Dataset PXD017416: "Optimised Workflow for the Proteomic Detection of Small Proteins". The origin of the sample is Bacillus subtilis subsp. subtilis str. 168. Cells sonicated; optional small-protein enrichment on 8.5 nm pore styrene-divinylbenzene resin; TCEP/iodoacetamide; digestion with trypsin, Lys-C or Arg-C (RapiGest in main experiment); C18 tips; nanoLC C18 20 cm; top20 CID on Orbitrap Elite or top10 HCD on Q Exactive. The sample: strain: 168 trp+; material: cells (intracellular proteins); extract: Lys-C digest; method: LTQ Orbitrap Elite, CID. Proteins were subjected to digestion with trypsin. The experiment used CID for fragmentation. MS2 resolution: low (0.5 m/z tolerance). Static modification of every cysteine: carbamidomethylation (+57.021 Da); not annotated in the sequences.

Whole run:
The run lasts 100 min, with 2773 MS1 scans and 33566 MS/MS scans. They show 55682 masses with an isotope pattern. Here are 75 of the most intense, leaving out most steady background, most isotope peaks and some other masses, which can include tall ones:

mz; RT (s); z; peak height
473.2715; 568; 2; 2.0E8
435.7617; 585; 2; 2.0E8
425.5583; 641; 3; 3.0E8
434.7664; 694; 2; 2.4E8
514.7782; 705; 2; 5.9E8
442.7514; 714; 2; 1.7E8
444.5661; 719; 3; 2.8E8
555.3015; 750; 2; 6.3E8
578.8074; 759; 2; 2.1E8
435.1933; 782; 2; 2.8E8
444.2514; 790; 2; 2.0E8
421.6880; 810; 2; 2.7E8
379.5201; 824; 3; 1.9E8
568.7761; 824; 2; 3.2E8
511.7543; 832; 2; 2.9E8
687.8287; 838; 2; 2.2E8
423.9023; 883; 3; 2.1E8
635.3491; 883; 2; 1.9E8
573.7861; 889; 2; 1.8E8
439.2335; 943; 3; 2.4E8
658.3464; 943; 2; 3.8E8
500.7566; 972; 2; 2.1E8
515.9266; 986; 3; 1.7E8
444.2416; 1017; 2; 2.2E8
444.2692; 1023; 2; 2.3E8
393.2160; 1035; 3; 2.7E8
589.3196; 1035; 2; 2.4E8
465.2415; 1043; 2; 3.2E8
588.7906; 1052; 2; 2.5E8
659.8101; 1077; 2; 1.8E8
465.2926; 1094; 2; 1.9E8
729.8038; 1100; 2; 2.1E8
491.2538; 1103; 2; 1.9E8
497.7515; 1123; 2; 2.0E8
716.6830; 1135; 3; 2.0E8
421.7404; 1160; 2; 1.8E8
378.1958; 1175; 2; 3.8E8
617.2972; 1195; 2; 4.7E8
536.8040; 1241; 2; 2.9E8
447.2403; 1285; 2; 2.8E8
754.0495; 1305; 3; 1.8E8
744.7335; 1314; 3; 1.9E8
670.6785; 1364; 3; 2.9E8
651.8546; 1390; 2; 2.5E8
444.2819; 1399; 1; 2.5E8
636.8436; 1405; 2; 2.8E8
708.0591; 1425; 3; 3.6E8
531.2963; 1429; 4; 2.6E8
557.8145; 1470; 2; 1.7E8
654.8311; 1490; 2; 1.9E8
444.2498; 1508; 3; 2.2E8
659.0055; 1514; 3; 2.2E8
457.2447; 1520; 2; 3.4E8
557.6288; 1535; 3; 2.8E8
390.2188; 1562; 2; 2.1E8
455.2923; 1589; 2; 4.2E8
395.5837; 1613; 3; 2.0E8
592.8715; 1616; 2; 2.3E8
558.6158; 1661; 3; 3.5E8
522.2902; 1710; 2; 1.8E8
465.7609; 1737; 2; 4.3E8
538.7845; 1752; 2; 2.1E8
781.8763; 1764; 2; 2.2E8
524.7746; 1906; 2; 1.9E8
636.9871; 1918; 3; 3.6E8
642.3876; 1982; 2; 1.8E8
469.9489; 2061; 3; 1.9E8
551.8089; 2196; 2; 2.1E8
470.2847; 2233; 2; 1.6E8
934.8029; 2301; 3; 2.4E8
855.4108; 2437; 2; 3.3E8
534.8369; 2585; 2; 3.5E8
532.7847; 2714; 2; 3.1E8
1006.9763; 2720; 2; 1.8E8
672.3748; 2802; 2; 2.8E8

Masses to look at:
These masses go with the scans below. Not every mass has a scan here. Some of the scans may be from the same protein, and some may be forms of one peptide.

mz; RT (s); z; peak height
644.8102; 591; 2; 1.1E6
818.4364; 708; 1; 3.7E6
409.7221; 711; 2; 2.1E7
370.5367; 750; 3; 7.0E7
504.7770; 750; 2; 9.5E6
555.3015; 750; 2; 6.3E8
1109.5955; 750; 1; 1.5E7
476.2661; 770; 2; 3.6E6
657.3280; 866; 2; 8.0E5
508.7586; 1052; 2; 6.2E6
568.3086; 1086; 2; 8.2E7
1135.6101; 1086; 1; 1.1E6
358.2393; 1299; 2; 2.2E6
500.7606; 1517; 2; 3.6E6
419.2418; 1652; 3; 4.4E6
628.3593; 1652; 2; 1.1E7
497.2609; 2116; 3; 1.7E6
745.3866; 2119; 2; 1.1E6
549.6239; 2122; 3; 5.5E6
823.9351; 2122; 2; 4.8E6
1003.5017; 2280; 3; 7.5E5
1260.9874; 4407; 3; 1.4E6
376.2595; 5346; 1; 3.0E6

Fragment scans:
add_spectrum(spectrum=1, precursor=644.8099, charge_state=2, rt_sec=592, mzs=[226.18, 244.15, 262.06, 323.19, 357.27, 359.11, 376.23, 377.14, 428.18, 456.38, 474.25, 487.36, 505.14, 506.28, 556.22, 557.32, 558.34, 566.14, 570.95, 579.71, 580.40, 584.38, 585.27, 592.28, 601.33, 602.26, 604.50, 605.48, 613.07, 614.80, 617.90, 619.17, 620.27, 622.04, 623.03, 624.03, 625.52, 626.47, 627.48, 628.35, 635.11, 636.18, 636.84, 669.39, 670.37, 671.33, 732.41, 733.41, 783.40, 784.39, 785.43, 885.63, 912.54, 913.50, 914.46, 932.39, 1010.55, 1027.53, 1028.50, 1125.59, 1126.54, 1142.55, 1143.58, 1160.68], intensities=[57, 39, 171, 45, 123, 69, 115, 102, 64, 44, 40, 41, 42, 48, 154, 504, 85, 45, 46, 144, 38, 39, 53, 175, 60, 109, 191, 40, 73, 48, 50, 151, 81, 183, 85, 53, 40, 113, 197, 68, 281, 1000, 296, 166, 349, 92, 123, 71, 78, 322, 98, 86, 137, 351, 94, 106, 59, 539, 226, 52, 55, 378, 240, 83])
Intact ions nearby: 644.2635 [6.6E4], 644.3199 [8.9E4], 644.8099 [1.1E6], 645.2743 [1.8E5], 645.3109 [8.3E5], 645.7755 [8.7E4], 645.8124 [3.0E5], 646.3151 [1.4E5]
Annotated peaks: [(636.18, "precursor-H2O++"), (1027.53, "b9+"), (557.32, "b5+"), (1142.55, "b10+"), (913.50, "b8+"), (670.37, "b6+"), (784.39, "b7+"), (1143.58, "b10+ iso1"), (1028.50, "b9+ iso1"), (262.06, "y2+"), (619.17, "y5+"), (357.27, "b3+"), (732.41, "y6+"), (376.23, "y3+"), (602.26, "y5-NH3+"), (932.39, "y8+"), (785.43, "b7+ iso1"), (671.33, "b6+ iso1"), (558.34, "b5+ iso1"), (620.27, "y5+ iso1"), (733.41, "y6+ iso1"), (359.11, "y3-NH3+"), (428.18, "b4+"), (601.33, "y5-H2O+"), (1010.55, "b9-NH3+"), (1125.59, "b10-NH3+"), (505.14, "y4+"), (487.36, "y4-H2O+"), (244.15, "y2-H2O+")]
Candidate: RAEAQ[Deamidated]INENDK (75%); else RAEAQINEN[Deamidated]DK (15%)
From: Uncharacterized protein YmcA (ymcA, O31779)

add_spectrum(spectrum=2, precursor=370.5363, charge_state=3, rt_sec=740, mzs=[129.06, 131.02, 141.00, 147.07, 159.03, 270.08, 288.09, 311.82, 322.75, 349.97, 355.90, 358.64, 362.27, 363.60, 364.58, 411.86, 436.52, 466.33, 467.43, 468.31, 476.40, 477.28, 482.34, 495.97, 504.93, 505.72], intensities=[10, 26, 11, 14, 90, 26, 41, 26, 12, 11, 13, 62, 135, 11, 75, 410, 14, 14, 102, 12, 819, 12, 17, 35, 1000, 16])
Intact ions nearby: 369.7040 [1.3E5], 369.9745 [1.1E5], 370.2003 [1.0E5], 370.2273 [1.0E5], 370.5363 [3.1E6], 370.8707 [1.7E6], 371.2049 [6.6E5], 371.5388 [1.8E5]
Annotated peaks: [(504.93, "y9++"), (476.40, "y8++"), (411.86, "y7++"), (362.27, "y6++"), (467.43, "y8-H2O++"), (159.03, "b2+"), (364.58, "precursor-H2O+++"), (288.09, "b3+"), (495.97, "y9-H2O++"), (131.02, "a2+"), (311.82, "y5++"), (270.08, "b3-H2O+")]
Candidate: TGEVTRVGYK (99%)
From: Large ribosomal subunit protein uL24 (rplX, P0CI78)

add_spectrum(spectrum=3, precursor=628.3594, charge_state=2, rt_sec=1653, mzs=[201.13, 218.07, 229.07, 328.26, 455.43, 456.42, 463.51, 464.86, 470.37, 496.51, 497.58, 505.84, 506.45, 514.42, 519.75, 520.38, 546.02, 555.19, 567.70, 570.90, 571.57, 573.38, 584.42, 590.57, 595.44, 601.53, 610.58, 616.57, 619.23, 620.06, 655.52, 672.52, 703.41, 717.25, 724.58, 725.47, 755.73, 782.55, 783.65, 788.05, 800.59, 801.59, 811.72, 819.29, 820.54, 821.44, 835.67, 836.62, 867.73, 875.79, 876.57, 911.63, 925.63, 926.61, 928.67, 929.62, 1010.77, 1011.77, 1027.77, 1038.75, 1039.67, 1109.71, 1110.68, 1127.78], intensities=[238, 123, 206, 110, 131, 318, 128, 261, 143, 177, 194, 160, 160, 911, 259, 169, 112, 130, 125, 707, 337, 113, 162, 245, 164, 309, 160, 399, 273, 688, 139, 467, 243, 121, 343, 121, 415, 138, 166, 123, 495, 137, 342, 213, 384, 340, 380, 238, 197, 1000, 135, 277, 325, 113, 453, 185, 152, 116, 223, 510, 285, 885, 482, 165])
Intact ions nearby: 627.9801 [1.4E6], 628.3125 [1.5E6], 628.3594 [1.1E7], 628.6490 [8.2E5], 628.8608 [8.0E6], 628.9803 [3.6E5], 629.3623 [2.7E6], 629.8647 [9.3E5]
Annotated peaks: [(514.42, "y9++"), (1109.71, "b10+"), (570.90, "y10++"), (1038.75, "b9+"), (800.59, "y7+"), (1110.68, "b10+ iso1"), (672.52, "y6+"), (928.67, "y8+"), (811.72, "b7+"), (925.63, "b8+"), (456.42, "b4+"), (601.53, "y5+"), (1039.67, "b9+ iso1"), (911.63, "y8-NH3+"), (464.86, "y8++"), (1027.77, "y9+"), (929.62, "y8+ iso1"), (584.42, "b5+"), (655.52, "b6+"), (801.59, "y7+ iso1"), (463.51, "b8++"), (926.61, "b8+ iso1"), (328.26, "b3+")]
Candidate: DIVQQARNLAK (99%)
From: Uncharacterized protein YmcA (ymcA, O31779)

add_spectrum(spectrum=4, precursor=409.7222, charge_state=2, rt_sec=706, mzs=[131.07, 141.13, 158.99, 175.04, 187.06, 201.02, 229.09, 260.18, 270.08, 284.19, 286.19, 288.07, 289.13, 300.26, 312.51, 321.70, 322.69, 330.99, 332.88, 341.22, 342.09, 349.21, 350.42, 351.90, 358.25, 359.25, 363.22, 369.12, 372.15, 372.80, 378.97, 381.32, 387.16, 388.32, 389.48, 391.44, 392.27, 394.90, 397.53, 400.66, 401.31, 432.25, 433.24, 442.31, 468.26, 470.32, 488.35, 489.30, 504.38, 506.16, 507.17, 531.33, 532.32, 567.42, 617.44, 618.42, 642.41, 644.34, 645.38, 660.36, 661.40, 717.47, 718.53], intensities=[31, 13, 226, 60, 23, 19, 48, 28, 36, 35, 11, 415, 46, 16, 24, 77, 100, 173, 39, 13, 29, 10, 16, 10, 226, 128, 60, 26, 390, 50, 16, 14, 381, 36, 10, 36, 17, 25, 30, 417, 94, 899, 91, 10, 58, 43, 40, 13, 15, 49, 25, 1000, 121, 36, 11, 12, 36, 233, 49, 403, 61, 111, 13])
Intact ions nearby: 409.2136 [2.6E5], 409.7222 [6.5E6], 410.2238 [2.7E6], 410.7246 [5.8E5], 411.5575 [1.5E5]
Against scan 2, the neutral mass is about 291.16 Da lighter. Shared peaks include scan 2's b2+ and b3+. Shifted by that mass, divided by the ion's charge: scan 2's y8++ to 330.99 (y6++ here).
Annotated peaks: [(531.33, "y5+"), (432.25, "y4+"), (400.66, "precursor-H2O++"), (288.07, "b3+"), (660.36, "y6+"), (372.15, "b7++"), (387.16, "b4+"), (644.34, "b6+"), (158.99, "b2+"), (330.99, "y6++"), (532.32, "y5+ iso1"), (717.47, "y7+"), (322.69, "b6++"), (433.24, "y4+ iso1"), (661.40, "y6+ iso1"), (175.04, "y2+"), (645.38, "b6+ iso1"), (488.35, "b5+"), (270.08, "b3-H2O+"), (388.32, "b4+ iso1"), (642.41, "y6-H2O+"), (131.07, "a2+"), (260.18, "a3+"), (369.12, "b4-H2O+"), (489.30, "b5+ iso1"), (718.53, "y7+ iso1")]
Candidate: TGEVTRVG (99%)
From: Large ribosomal subunit protein uL24 (rplX, P0CI78)

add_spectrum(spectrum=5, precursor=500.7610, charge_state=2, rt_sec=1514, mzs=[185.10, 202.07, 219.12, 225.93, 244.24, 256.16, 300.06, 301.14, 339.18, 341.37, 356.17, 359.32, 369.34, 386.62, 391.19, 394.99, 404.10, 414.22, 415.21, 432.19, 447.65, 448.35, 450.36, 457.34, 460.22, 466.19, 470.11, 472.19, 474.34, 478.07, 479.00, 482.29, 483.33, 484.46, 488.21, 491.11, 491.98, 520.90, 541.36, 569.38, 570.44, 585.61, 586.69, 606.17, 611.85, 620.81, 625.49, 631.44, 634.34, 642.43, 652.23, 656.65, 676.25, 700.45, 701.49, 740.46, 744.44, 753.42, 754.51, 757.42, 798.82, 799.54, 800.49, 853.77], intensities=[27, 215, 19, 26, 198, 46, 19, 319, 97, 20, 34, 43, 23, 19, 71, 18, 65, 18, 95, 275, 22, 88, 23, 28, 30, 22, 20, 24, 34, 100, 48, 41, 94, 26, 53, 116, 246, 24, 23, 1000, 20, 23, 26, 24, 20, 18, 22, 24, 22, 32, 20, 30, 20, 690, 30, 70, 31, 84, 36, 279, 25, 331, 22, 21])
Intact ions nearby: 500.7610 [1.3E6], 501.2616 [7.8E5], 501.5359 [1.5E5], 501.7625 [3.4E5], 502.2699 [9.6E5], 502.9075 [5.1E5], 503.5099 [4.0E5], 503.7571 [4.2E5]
Annotated peaks: [(569.38, "y5+"), (700.45, "y6+"), (799.54, "y7+"), (301.14, "b3+"), (757.42, "b7+"), (432.19, "b4+"), (491.98, "precursor-H2O++"), (202.07, "b2+"), (244.24, "y2+"), (415.21, "b4-NH3+"), (448.35, "y8-H2O++"), (740.46, "b7-NH3+"), (359.32, "y3+"), (642.43, "b6+"), (701.49, "y6+ iso1"), (457.34, "y8++"), (185.10, "b2-NH3+"), (800.49, "y7+ iso1"), (570.44, "y5+ iso1"), (414.22, "b4-H2O+")]
Candidate: SNVMPLDPK (99%)
From: Large ribosomal subunit protein uL24 (rplX, P0CI78)

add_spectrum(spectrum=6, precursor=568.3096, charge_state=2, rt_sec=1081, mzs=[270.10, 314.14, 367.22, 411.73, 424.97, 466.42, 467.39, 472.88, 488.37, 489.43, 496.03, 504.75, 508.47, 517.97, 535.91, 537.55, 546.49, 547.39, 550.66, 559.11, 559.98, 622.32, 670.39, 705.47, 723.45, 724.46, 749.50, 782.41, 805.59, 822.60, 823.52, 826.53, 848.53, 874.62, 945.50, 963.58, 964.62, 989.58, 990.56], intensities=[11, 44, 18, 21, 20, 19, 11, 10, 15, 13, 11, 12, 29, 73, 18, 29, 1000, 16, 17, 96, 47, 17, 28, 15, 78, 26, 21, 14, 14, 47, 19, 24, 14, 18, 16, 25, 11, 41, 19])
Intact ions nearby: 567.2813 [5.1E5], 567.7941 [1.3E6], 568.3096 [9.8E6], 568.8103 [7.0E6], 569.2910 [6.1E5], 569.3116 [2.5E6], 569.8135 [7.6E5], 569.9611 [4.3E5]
Annotated peaks: [(559.11, "precursor-H2O++"), (723.45, "y6+"), (822.60, "y7+"), (314.14, "b3+"), (989.58, "b9+"), (670.39, "b6+"), (724.46, "y6+ iso1"), (826.53, "b8+"), (411.73, "y7++"), (823.52, "y7+ iso1")]
Candidate: [Delta:H(2)C(2)]-TGEVTRVGYK (85%)
From: Large ribosomal subunit protein uL24 (rplX, P0CI78)

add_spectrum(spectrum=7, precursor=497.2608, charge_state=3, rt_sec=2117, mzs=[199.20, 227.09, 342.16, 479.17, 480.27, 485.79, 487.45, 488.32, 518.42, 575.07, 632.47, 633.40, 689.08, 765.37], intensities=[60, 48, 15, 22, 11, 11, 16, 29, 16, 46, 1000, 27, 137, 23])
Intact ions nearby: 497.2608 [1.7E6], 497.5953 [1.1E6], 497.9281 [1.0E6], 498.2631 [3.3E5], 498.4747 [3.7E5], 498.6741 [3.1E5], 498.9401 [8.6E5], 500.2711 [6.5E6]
Annotated peaks: [(632.47, "y10++"), (689.08, "y11++"), (199.20, "a2+"), (227.09, "b2+"), (575.07, "y9++"), (342.16, "b3+")]
Candidate: LLDLQSELDRCK (90%)
From: Uncharacterized protein YgaB (ygaB, P71080)

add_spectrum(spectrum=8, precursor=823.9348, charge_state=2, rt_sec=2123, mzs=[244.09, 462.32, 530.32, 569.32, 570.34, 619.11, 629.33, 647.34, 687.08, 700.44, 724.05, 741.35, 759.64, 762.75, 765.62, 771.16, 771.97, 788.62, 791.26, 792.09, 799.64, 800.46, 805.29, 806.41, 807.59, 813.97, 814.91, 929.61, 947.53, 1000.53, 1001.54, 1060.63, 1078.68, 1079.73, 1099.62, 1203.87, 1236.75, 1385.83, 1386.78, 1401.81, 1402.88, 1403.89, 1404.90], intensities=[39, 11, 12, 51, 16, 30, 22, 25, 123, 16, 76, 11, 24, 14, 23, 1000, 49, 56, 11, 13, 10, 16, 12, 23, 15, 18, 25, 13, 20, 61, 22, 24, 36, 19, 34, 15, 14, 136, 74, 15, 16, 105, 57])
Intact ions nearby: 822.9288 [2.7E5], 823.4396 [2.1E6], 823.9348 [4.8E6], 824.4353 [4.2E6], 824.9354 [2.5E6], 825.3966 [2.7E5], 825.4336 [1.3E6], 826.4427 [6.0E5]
Against scan 5, the neutral mass is about 646.35 Da heavier. Recurring here: scan 5's y2+, y5+ and y6+. Shifted by that mass: scan 5's b3+ to 947.53 (b9+ here), b4+ to 1078.68 (b10+ here), b7+ to 1403.89 (b13+ here).
Annotated peaks: [(1385.83, "b13-H2O+"), (1403.89, "b13+"), (724.05, "y13++"), (1000.53, "y9+"), (1404.90, "b13+ iso1"), (569.32, "y5+"), (244.09, "y2+"), (1078.68, "b10+"), (1099.62, "y10+"), (619.11, "y11++"), (647.34, "b6+"), (814.91, "precursor-H2O++"), (1060.63, "b10-H2O+"), (759.64, "y14++"), (1001.54, "y9+ iso1"), (629.33, "b6-H2O+"), (947.53, "b9+"), (1079.73, "b10+ iso1"), (700.44, "y6+"), (570.34, "y5+ iso1"), (530.32, "b5-H2O+")]
Candidate: EAPIHVSNVMPLDPK (99%)
From: Large ribosomal subunit protein uL24 (rplX, P0CI78)

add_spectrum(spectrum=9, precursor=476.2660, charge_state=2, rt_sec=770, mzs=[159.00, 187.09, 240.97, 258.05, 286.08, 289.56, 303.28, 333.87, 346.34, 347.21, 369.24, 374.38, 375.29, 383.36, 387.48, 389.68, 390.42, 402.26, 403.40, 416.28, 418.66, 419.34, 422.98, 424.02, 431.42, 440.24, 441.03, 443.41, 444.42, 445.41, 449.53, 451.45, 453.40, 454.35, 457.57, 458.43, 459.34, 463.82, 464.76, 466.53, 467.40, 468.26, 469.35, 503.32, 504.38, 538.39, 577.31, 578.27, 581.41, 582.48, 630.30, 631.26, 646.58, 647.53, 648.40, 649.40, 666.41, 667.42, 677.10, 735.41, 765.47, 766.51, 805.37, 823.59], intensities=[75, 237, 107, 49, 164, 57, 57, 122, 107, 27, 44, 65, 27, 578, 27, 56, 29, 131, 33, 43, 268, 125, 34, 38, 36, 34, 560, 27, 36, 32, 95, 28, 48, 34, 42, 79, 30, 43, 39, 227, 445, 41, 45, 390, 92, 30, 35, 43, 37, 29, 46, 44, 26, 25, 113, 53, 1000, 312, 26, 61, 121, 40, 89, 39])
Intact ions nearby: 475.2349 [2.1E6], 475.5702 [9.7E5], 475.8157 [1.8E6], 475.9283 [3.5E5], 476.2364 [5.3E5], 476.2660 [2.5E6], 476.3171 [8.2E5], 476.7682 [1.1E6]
Annotated peaks: [(666.41, "y5+"), (383.36, "y6++"), (467.40, "precursor-H2O++"), (503.32, "y4+"), (667.42, "y5+ iso1"), (418.66, "y7++"), (187.09, "b2+"), (286.08, "b3+"), (402.26, "y3+"), (333.87, "y5++"), (765.47, "y6+"), (648.40, "y5-H2O+"), (504.38, "y4+ iso1"), (805.37, "b7+"), (159.00, "a2+"), (303.28, "y2+"), (258.05, "a3+"), (766.51, "y6+ iso1"), (403.40, "y3+ iso1")]
Candidate: DAVYTVRK (99%)
From: Malonyl CoA-acyl carrier protein transacylase (fabD, P71019)

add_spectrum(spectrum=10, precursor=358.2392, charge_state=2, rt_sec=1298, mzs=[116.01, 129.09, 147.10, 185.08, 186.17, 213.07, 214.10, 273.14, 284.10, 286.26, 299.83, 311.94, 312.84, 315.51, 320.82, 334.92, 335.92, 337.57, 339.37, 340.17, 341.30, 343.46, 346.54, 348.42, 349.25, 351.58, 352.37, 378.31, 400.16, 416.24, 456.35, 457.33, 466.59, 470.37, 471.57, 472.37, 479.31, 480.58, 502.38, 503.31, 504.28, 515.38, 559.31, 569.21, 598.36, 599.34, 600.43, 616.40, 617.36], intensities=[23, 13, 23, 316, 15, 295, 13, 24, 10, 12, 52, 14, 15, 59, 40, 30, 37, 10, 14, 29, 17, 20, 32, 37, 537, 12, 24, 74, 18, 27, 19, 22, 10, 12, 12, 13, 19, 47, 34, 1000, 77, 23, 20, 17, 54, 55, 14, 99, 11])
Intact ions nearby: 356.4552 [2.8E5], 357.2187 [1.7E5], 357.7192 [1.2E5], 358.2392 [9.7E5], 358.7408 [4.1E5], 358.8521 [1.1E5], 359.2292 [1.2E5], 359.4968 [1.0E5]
Annotated peaks: [(503.31, "y5+"), (349.25, "precursor-H2O++"), (185.08, "a2+"), (213.07, "b2+"), (616.40, "y6+"), (504.28, "y5+ iso1"), (599.34, "y6-NH3+"), (598.36, "y6-H2O+"), (416.24, "y4+"), (147.10, "y1+"), (600.43, "y6-NH3+ iso1"), (617.36, "y6+ iso1")]
Candidate: VLSGLVK (70%)
From: Malonyl CoA-acyl carrier protein transacylase (fabD, P71019), if the peptide is right

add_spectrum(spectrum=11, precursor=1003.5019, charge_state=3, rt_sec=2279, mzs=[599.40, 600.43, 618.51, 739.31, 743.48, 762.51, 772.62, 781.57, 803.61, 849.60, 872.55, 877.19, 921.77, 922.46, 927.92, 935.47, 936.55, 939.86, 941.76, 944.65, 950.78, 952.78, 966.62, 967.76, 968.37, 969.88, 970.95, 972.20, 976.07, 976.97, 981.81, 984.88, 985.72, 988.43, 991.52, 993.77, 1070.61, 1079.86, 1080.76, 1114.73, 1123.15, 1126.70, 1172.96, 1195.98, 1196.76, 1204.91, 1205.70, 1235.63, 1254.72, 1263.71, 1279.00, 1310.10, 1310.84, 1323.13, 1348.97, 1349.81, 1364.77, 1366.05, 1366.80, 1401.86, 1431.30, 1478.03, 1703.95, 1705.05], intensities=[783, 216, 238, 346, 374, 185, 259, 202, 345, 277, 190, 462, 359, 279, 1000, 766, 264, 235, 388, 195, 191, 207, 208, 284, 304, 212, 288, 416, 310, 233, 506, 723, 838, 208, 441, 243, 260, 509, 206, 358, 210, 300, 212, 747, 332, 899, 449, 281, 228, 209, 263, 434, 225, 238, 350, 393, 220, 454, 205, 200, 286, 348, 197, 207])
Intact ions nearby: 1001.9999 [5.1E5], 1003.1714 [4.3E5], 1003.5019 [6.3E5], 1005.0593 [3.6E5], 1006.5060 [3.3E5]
Annotated peaks: [(927.92, "y23+++"), (1204.91, "b20++"), (599.40, "y5+"), (1079.86, "b18++"), (877.19, "b15++"), (1310.10, "b22++"), (1348.97, "b12+"), (1478.03, "b13+"), (803.61, "b14++"), (1126.70, "y9+"), (849.60, "y7+"), (1279.00, "y21++"), (993.77, "b9+"), (618.51, "b11++"), (1254.72, "y10+"), (600.43, "y5+ iso1"), (1123.15, "b19++"), (781.57, "b7+"), (1401.86, "y11+"), (762.51, "y6+")]
Candidate: LIHSSSRPDELIEQM[Oxidation]QNYSYPILEK picked at isotope +2 (60%); else LIHSSSRPDELIEQ[Deamidated]M[Oxidation]QNYSYPILEK picked at isotope +1 (30%); else LIHSSSRPDELIEQM[Oxidation]Q[Deamidated]NYSYPILEK picked at isotope +1 (5%)
From: LOG family protein YvdD (yvdD, O06986)

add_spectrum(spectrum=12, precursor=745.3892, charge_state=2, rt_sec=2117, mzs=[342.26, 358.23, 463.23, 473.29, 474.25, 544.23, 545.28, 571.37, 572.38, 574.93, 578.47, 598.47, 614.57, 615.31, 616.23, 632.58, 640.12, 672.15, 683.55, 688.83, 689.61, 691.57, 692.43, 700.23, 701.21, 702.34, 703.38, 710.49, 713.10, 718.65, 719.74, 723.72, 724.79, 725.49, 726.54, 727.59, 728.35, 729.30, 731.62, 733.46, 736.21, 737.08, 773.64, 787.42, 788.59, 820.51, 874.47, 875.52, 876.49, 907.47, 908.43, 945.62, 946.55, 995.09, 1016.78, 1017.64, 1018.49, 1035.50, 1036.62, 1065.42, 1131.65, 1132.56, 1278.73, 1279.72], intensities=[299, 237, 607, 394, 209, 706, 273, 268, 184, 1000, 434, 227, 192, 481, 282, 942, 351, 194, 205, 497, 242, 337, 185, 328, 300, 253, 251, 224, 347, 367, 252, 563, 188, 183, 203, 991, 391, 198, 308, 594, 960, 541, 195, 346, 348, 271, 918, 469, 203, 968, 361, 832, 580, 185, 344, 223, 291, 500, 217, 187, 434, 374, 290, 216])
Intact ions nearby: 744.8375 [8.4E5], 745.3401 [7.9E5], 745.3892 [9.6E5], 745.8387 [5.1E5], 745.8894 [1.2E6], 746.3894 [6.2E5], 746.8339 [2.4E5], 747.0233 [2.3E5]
Same neutral mass as scan 7, in a different charge state and at about the same time. Shared peaks include that scan's b3+, y9++, y10++ and y11++.
Annotated peaks: [(574.93, "y9++"), (907.47, "y7+"), (736.21, "precursor-H2O++"), (632.58, "y10++"), (463.23, "y3+"), (1035.50, "y8+"), (688.83, "y11++"), (578.47, "y4+"), (908.43, "y7+ iso1"), (691.57, "y5+"), (342.26, "b3+"), (1018.49, "y8-NH3+"), (820.51, "y6+"), (1036.62, "y8+ iso1"), (692.43, "y5+ iso1")]
Candidate: LLDLQSELDRCK (99%)
From: Uncharacterized protein YgaB (ygaB, P71080)

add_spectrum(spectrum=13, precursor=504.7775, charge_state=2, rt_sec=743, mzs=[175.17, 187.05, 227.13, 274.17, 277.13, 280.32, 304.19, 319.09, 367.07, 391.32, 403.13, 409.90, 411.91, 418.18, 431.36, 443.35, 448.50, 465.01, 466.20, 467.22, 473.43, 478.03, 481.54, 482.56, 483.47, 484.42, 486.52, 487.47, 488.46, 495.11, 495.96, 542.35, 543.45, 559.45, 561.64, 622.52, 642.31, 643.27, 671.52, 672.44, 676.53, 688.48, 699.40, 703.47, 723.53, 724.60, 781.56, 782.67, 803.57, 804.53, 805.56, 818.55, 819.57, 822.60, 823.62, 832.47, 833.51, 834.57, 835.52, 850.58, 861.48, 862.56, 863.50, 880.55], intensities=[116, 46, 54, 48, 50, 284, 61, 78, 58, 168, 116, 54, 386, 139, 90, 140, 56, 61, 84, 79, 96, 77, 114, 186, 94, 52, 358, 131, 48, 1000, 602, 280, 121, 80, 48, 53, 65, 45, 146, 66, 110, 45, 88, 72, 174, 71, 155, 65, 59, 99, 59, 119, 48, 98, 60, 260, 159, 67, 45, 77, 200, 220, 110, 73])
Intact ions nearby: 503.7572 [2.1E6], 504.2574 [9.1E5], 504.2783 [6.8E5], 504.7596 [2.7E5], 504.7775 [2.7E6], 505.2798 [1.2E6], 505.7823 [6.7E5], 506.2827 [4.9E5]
Against scan 6, this peptide measures about 127.06 Da lighter. Shared peaks include scan 6's y6+, y7+ and y7++. Shifted by that mass: scan 6's b3+ to 187.05 (b2+ here), b8+ to 699.40 (b7+ here), b9+ to 862.56 (b8+ here).
Annotated peaks: [(411.91, "y7++"), (862.56, "b8+"), (723.53, "y6+"), (863.50, "b8+ iso1"), (804.53, "y7-H2O+"), (822.60, "y7+"), (699.40, "b7+"), (466.20, "y4+"), (724.60, "y6+ iso1"), (642.31, "b6+"), (823.62, "y7+ iso1"), (622.52, "y5+"), (187.05, "b2+")]
Candidate: GEVTRVGYK (99%)
From: Large ribosomal subunit protein uL24 (rplX, P0CI78)

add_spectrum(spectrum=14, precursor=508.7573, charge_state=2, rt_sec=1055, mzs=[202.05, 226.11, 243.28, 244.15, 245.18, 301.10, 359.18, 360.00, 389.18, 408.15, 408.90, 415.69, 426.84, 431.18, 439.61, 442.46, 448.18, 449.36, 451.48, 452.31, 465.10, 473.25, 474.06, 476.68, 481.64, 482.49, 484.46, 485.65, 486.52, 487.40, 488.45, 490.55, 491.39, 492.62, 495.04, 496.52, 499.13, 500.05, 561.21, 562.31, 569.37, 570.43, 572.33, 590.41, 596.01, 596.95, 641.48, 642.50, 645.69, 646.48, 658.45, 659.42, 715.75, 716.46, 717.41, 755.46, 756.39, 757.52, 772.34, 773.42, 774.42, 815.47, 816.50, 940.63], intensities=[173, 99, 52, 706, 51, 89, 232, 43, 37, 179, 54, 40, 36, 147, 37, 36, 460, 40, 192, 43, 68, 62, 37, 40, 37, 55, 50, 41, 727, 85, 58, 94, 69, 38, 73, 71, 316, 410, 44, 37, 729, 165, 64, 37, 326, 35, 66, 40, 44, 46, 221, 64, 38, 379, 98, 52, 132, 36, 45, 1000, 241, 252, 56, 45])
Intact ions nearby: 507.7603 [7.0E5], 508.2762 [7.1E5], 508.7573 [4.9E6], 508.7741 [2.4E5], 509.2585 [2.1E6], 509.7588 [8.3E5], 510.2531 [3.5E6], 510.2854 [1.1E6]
Against scan 5, the neutral mass is about 15.99 Da heavier. Shared peaks include that scan's b2+, b3+, y2+, y3+ and y5+. Moved by the same mass: that scan's b4+ to 448.18, b6+ to 658.45, b7+ to 773.42, y6+ to 716.46, y7+ to 815.47.
Annotated peaks: [(773.42, "b7+"), (569.37, "y5+"), (244.15, "y2+"), (448.18, "b4+"), (500.05, "precursor-H2O++"), (716.46, "y6+"), (815.47, "y7+"), (774.42, "b7+ iso1"), (359.18, "y3+"), (658.45, "b6+"), (408.15, "y7++"), (202.05, "b2+"), (570.43, "y5+ iso1"), (431.18, "b4-NH3+"), (756.39, "b7-NH3+"), (226.11, "y2-H2O+"), (717.41, "y6+ iso1"), (301.10, "b3+"), (659.42, "b6+ iso1"), (816.50, "y7+ iso1"), (360.00, "y3+ iso1"), (449.36, "b4+ iso1"), (757.52, "b7-NH3+ iso1")]
Candidate: SNVM[Oxidation]PLDPK (99%)
From: Large ribosomal subunit protein uL24 (rplX, P0CI78)

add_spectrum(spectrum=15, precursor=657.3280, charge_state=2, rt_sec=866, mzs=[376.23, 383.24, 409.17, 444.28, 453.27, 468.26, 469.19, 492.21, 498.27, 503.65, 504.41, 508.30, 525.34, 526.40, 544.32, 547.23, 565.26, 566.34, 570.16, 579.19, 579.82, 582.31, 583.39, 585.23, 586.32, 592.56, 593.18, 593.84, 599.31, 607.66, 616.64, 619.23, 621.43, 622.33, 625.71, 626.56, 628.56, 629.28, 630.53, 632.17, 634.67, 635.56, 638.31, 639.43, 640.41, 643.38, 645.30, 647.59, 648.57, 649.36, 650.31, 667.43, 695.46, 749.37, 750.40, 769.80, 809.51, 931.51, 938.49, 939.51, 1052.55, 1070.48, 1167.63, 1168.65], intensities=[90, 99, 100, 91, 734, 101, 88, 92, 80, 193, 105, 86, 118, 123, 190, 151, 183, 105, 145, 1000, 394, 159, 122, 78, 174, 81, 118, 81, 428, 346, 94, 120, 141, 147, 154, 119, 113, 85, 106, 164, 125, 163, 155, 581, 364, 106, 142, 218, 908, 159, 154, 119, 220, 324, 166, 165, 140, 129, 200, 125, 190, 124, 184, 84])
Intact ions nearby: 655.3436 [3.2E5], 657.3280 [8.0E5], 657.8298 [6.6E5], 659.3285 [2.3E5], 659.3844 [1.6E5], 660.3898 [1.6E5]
Annotated peaks: [(648.57, "precursor-H2O++"), (695.46, "b6+"), (938.49, "b8+"), (1052.55, "b9+"), (1167.63, "b10+"), (582.31, "b5+"), (809.51, "b7+"), (931.51, "y8+"), (939.51, "b8+ iso1"), (619.23, "y5+"), (383.24, "b3+"), (376.23, "y3+"), (1168.65, "b10+ iso1")]
Candidate: [Delta:H(2)C(2)]-RAEAQINENDK (55%)
From: Uncharacterized protein YmcA (ymcA, O31779), if the peptide is right

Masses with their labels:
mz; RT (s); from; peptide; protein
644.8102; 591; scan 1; RAEAQ[Deamidated]INENDK (site uncertain); ymcA
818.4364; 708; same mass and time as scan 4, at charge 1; TGEVTRVG; rplX
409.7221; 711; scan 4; TGEVTRVG; rplX
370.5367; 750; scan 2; TGEVTRVGYK; rplX
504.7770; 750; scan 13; GEVTRVGYK; rplX
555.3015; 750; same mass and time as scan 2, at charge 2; TGEVTRVGYK; rplX
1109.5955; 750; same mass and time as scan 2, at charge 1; TGEVTRVGYK; rplX
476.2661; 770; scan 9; DAVYTVRK; fabD
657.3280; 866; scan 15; [Delta:H(2)C(2)]-RAEAQINENDK (uncertain); ymcA, if the peptide is right
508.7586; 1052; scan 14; SNVM[Oxidation]PLDPK; rplX
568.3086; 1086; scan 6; [Delta:H(2)C(2)]-TGEVTRVGYK; rplX
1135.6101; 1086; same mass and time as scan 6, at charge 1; [Delta:H(2)C(2)]-TGEVTRVGYK; rplX
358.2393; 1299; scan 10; VLSGLVK (uncertain); fabD, if the peptide is right
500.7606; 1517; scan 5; SNVMPLDPK; rplX
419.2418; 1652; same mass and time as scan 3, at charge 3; DIVQQARNLAK; ymcA
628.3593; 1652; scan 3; DIVQQARNLAK; ymcA
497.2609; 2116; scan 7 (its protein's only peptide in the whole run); LLDLQSELDRCK; ygaB (rests on one peptide)
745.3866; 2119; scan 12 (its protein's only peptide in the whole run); LLDLQSELDRCK; ygaB (rests on one peptide)
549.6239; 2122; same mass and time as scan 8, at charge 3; EAPIHVSNVMPLDPK; rplX
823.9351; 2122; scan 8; EAPIHVSNVMPLDPK; rplX
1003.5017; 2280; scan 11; LIHSSSRPDELIEQM[Oxidation]QNYSYPILEK picked at isotope +2 (uncertain); yvdD
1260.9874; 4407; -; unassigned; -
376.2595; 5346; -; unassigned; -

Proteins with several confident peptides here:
- Scans 1 and 3: 2 peptides of Uncharacterized protein YmcA (ymcA, O31779). These scans cover residues 8-18 and 31-41 of its 143 residues. Scan 15 may belong here too.
- Scans 2, 4, 5, 6, 8, 13 and 14: 5 peptides of Large ribosomal subunit protein uL24 (rplX, P0CI78). These scans cover residues 60-84 of its 103 residues.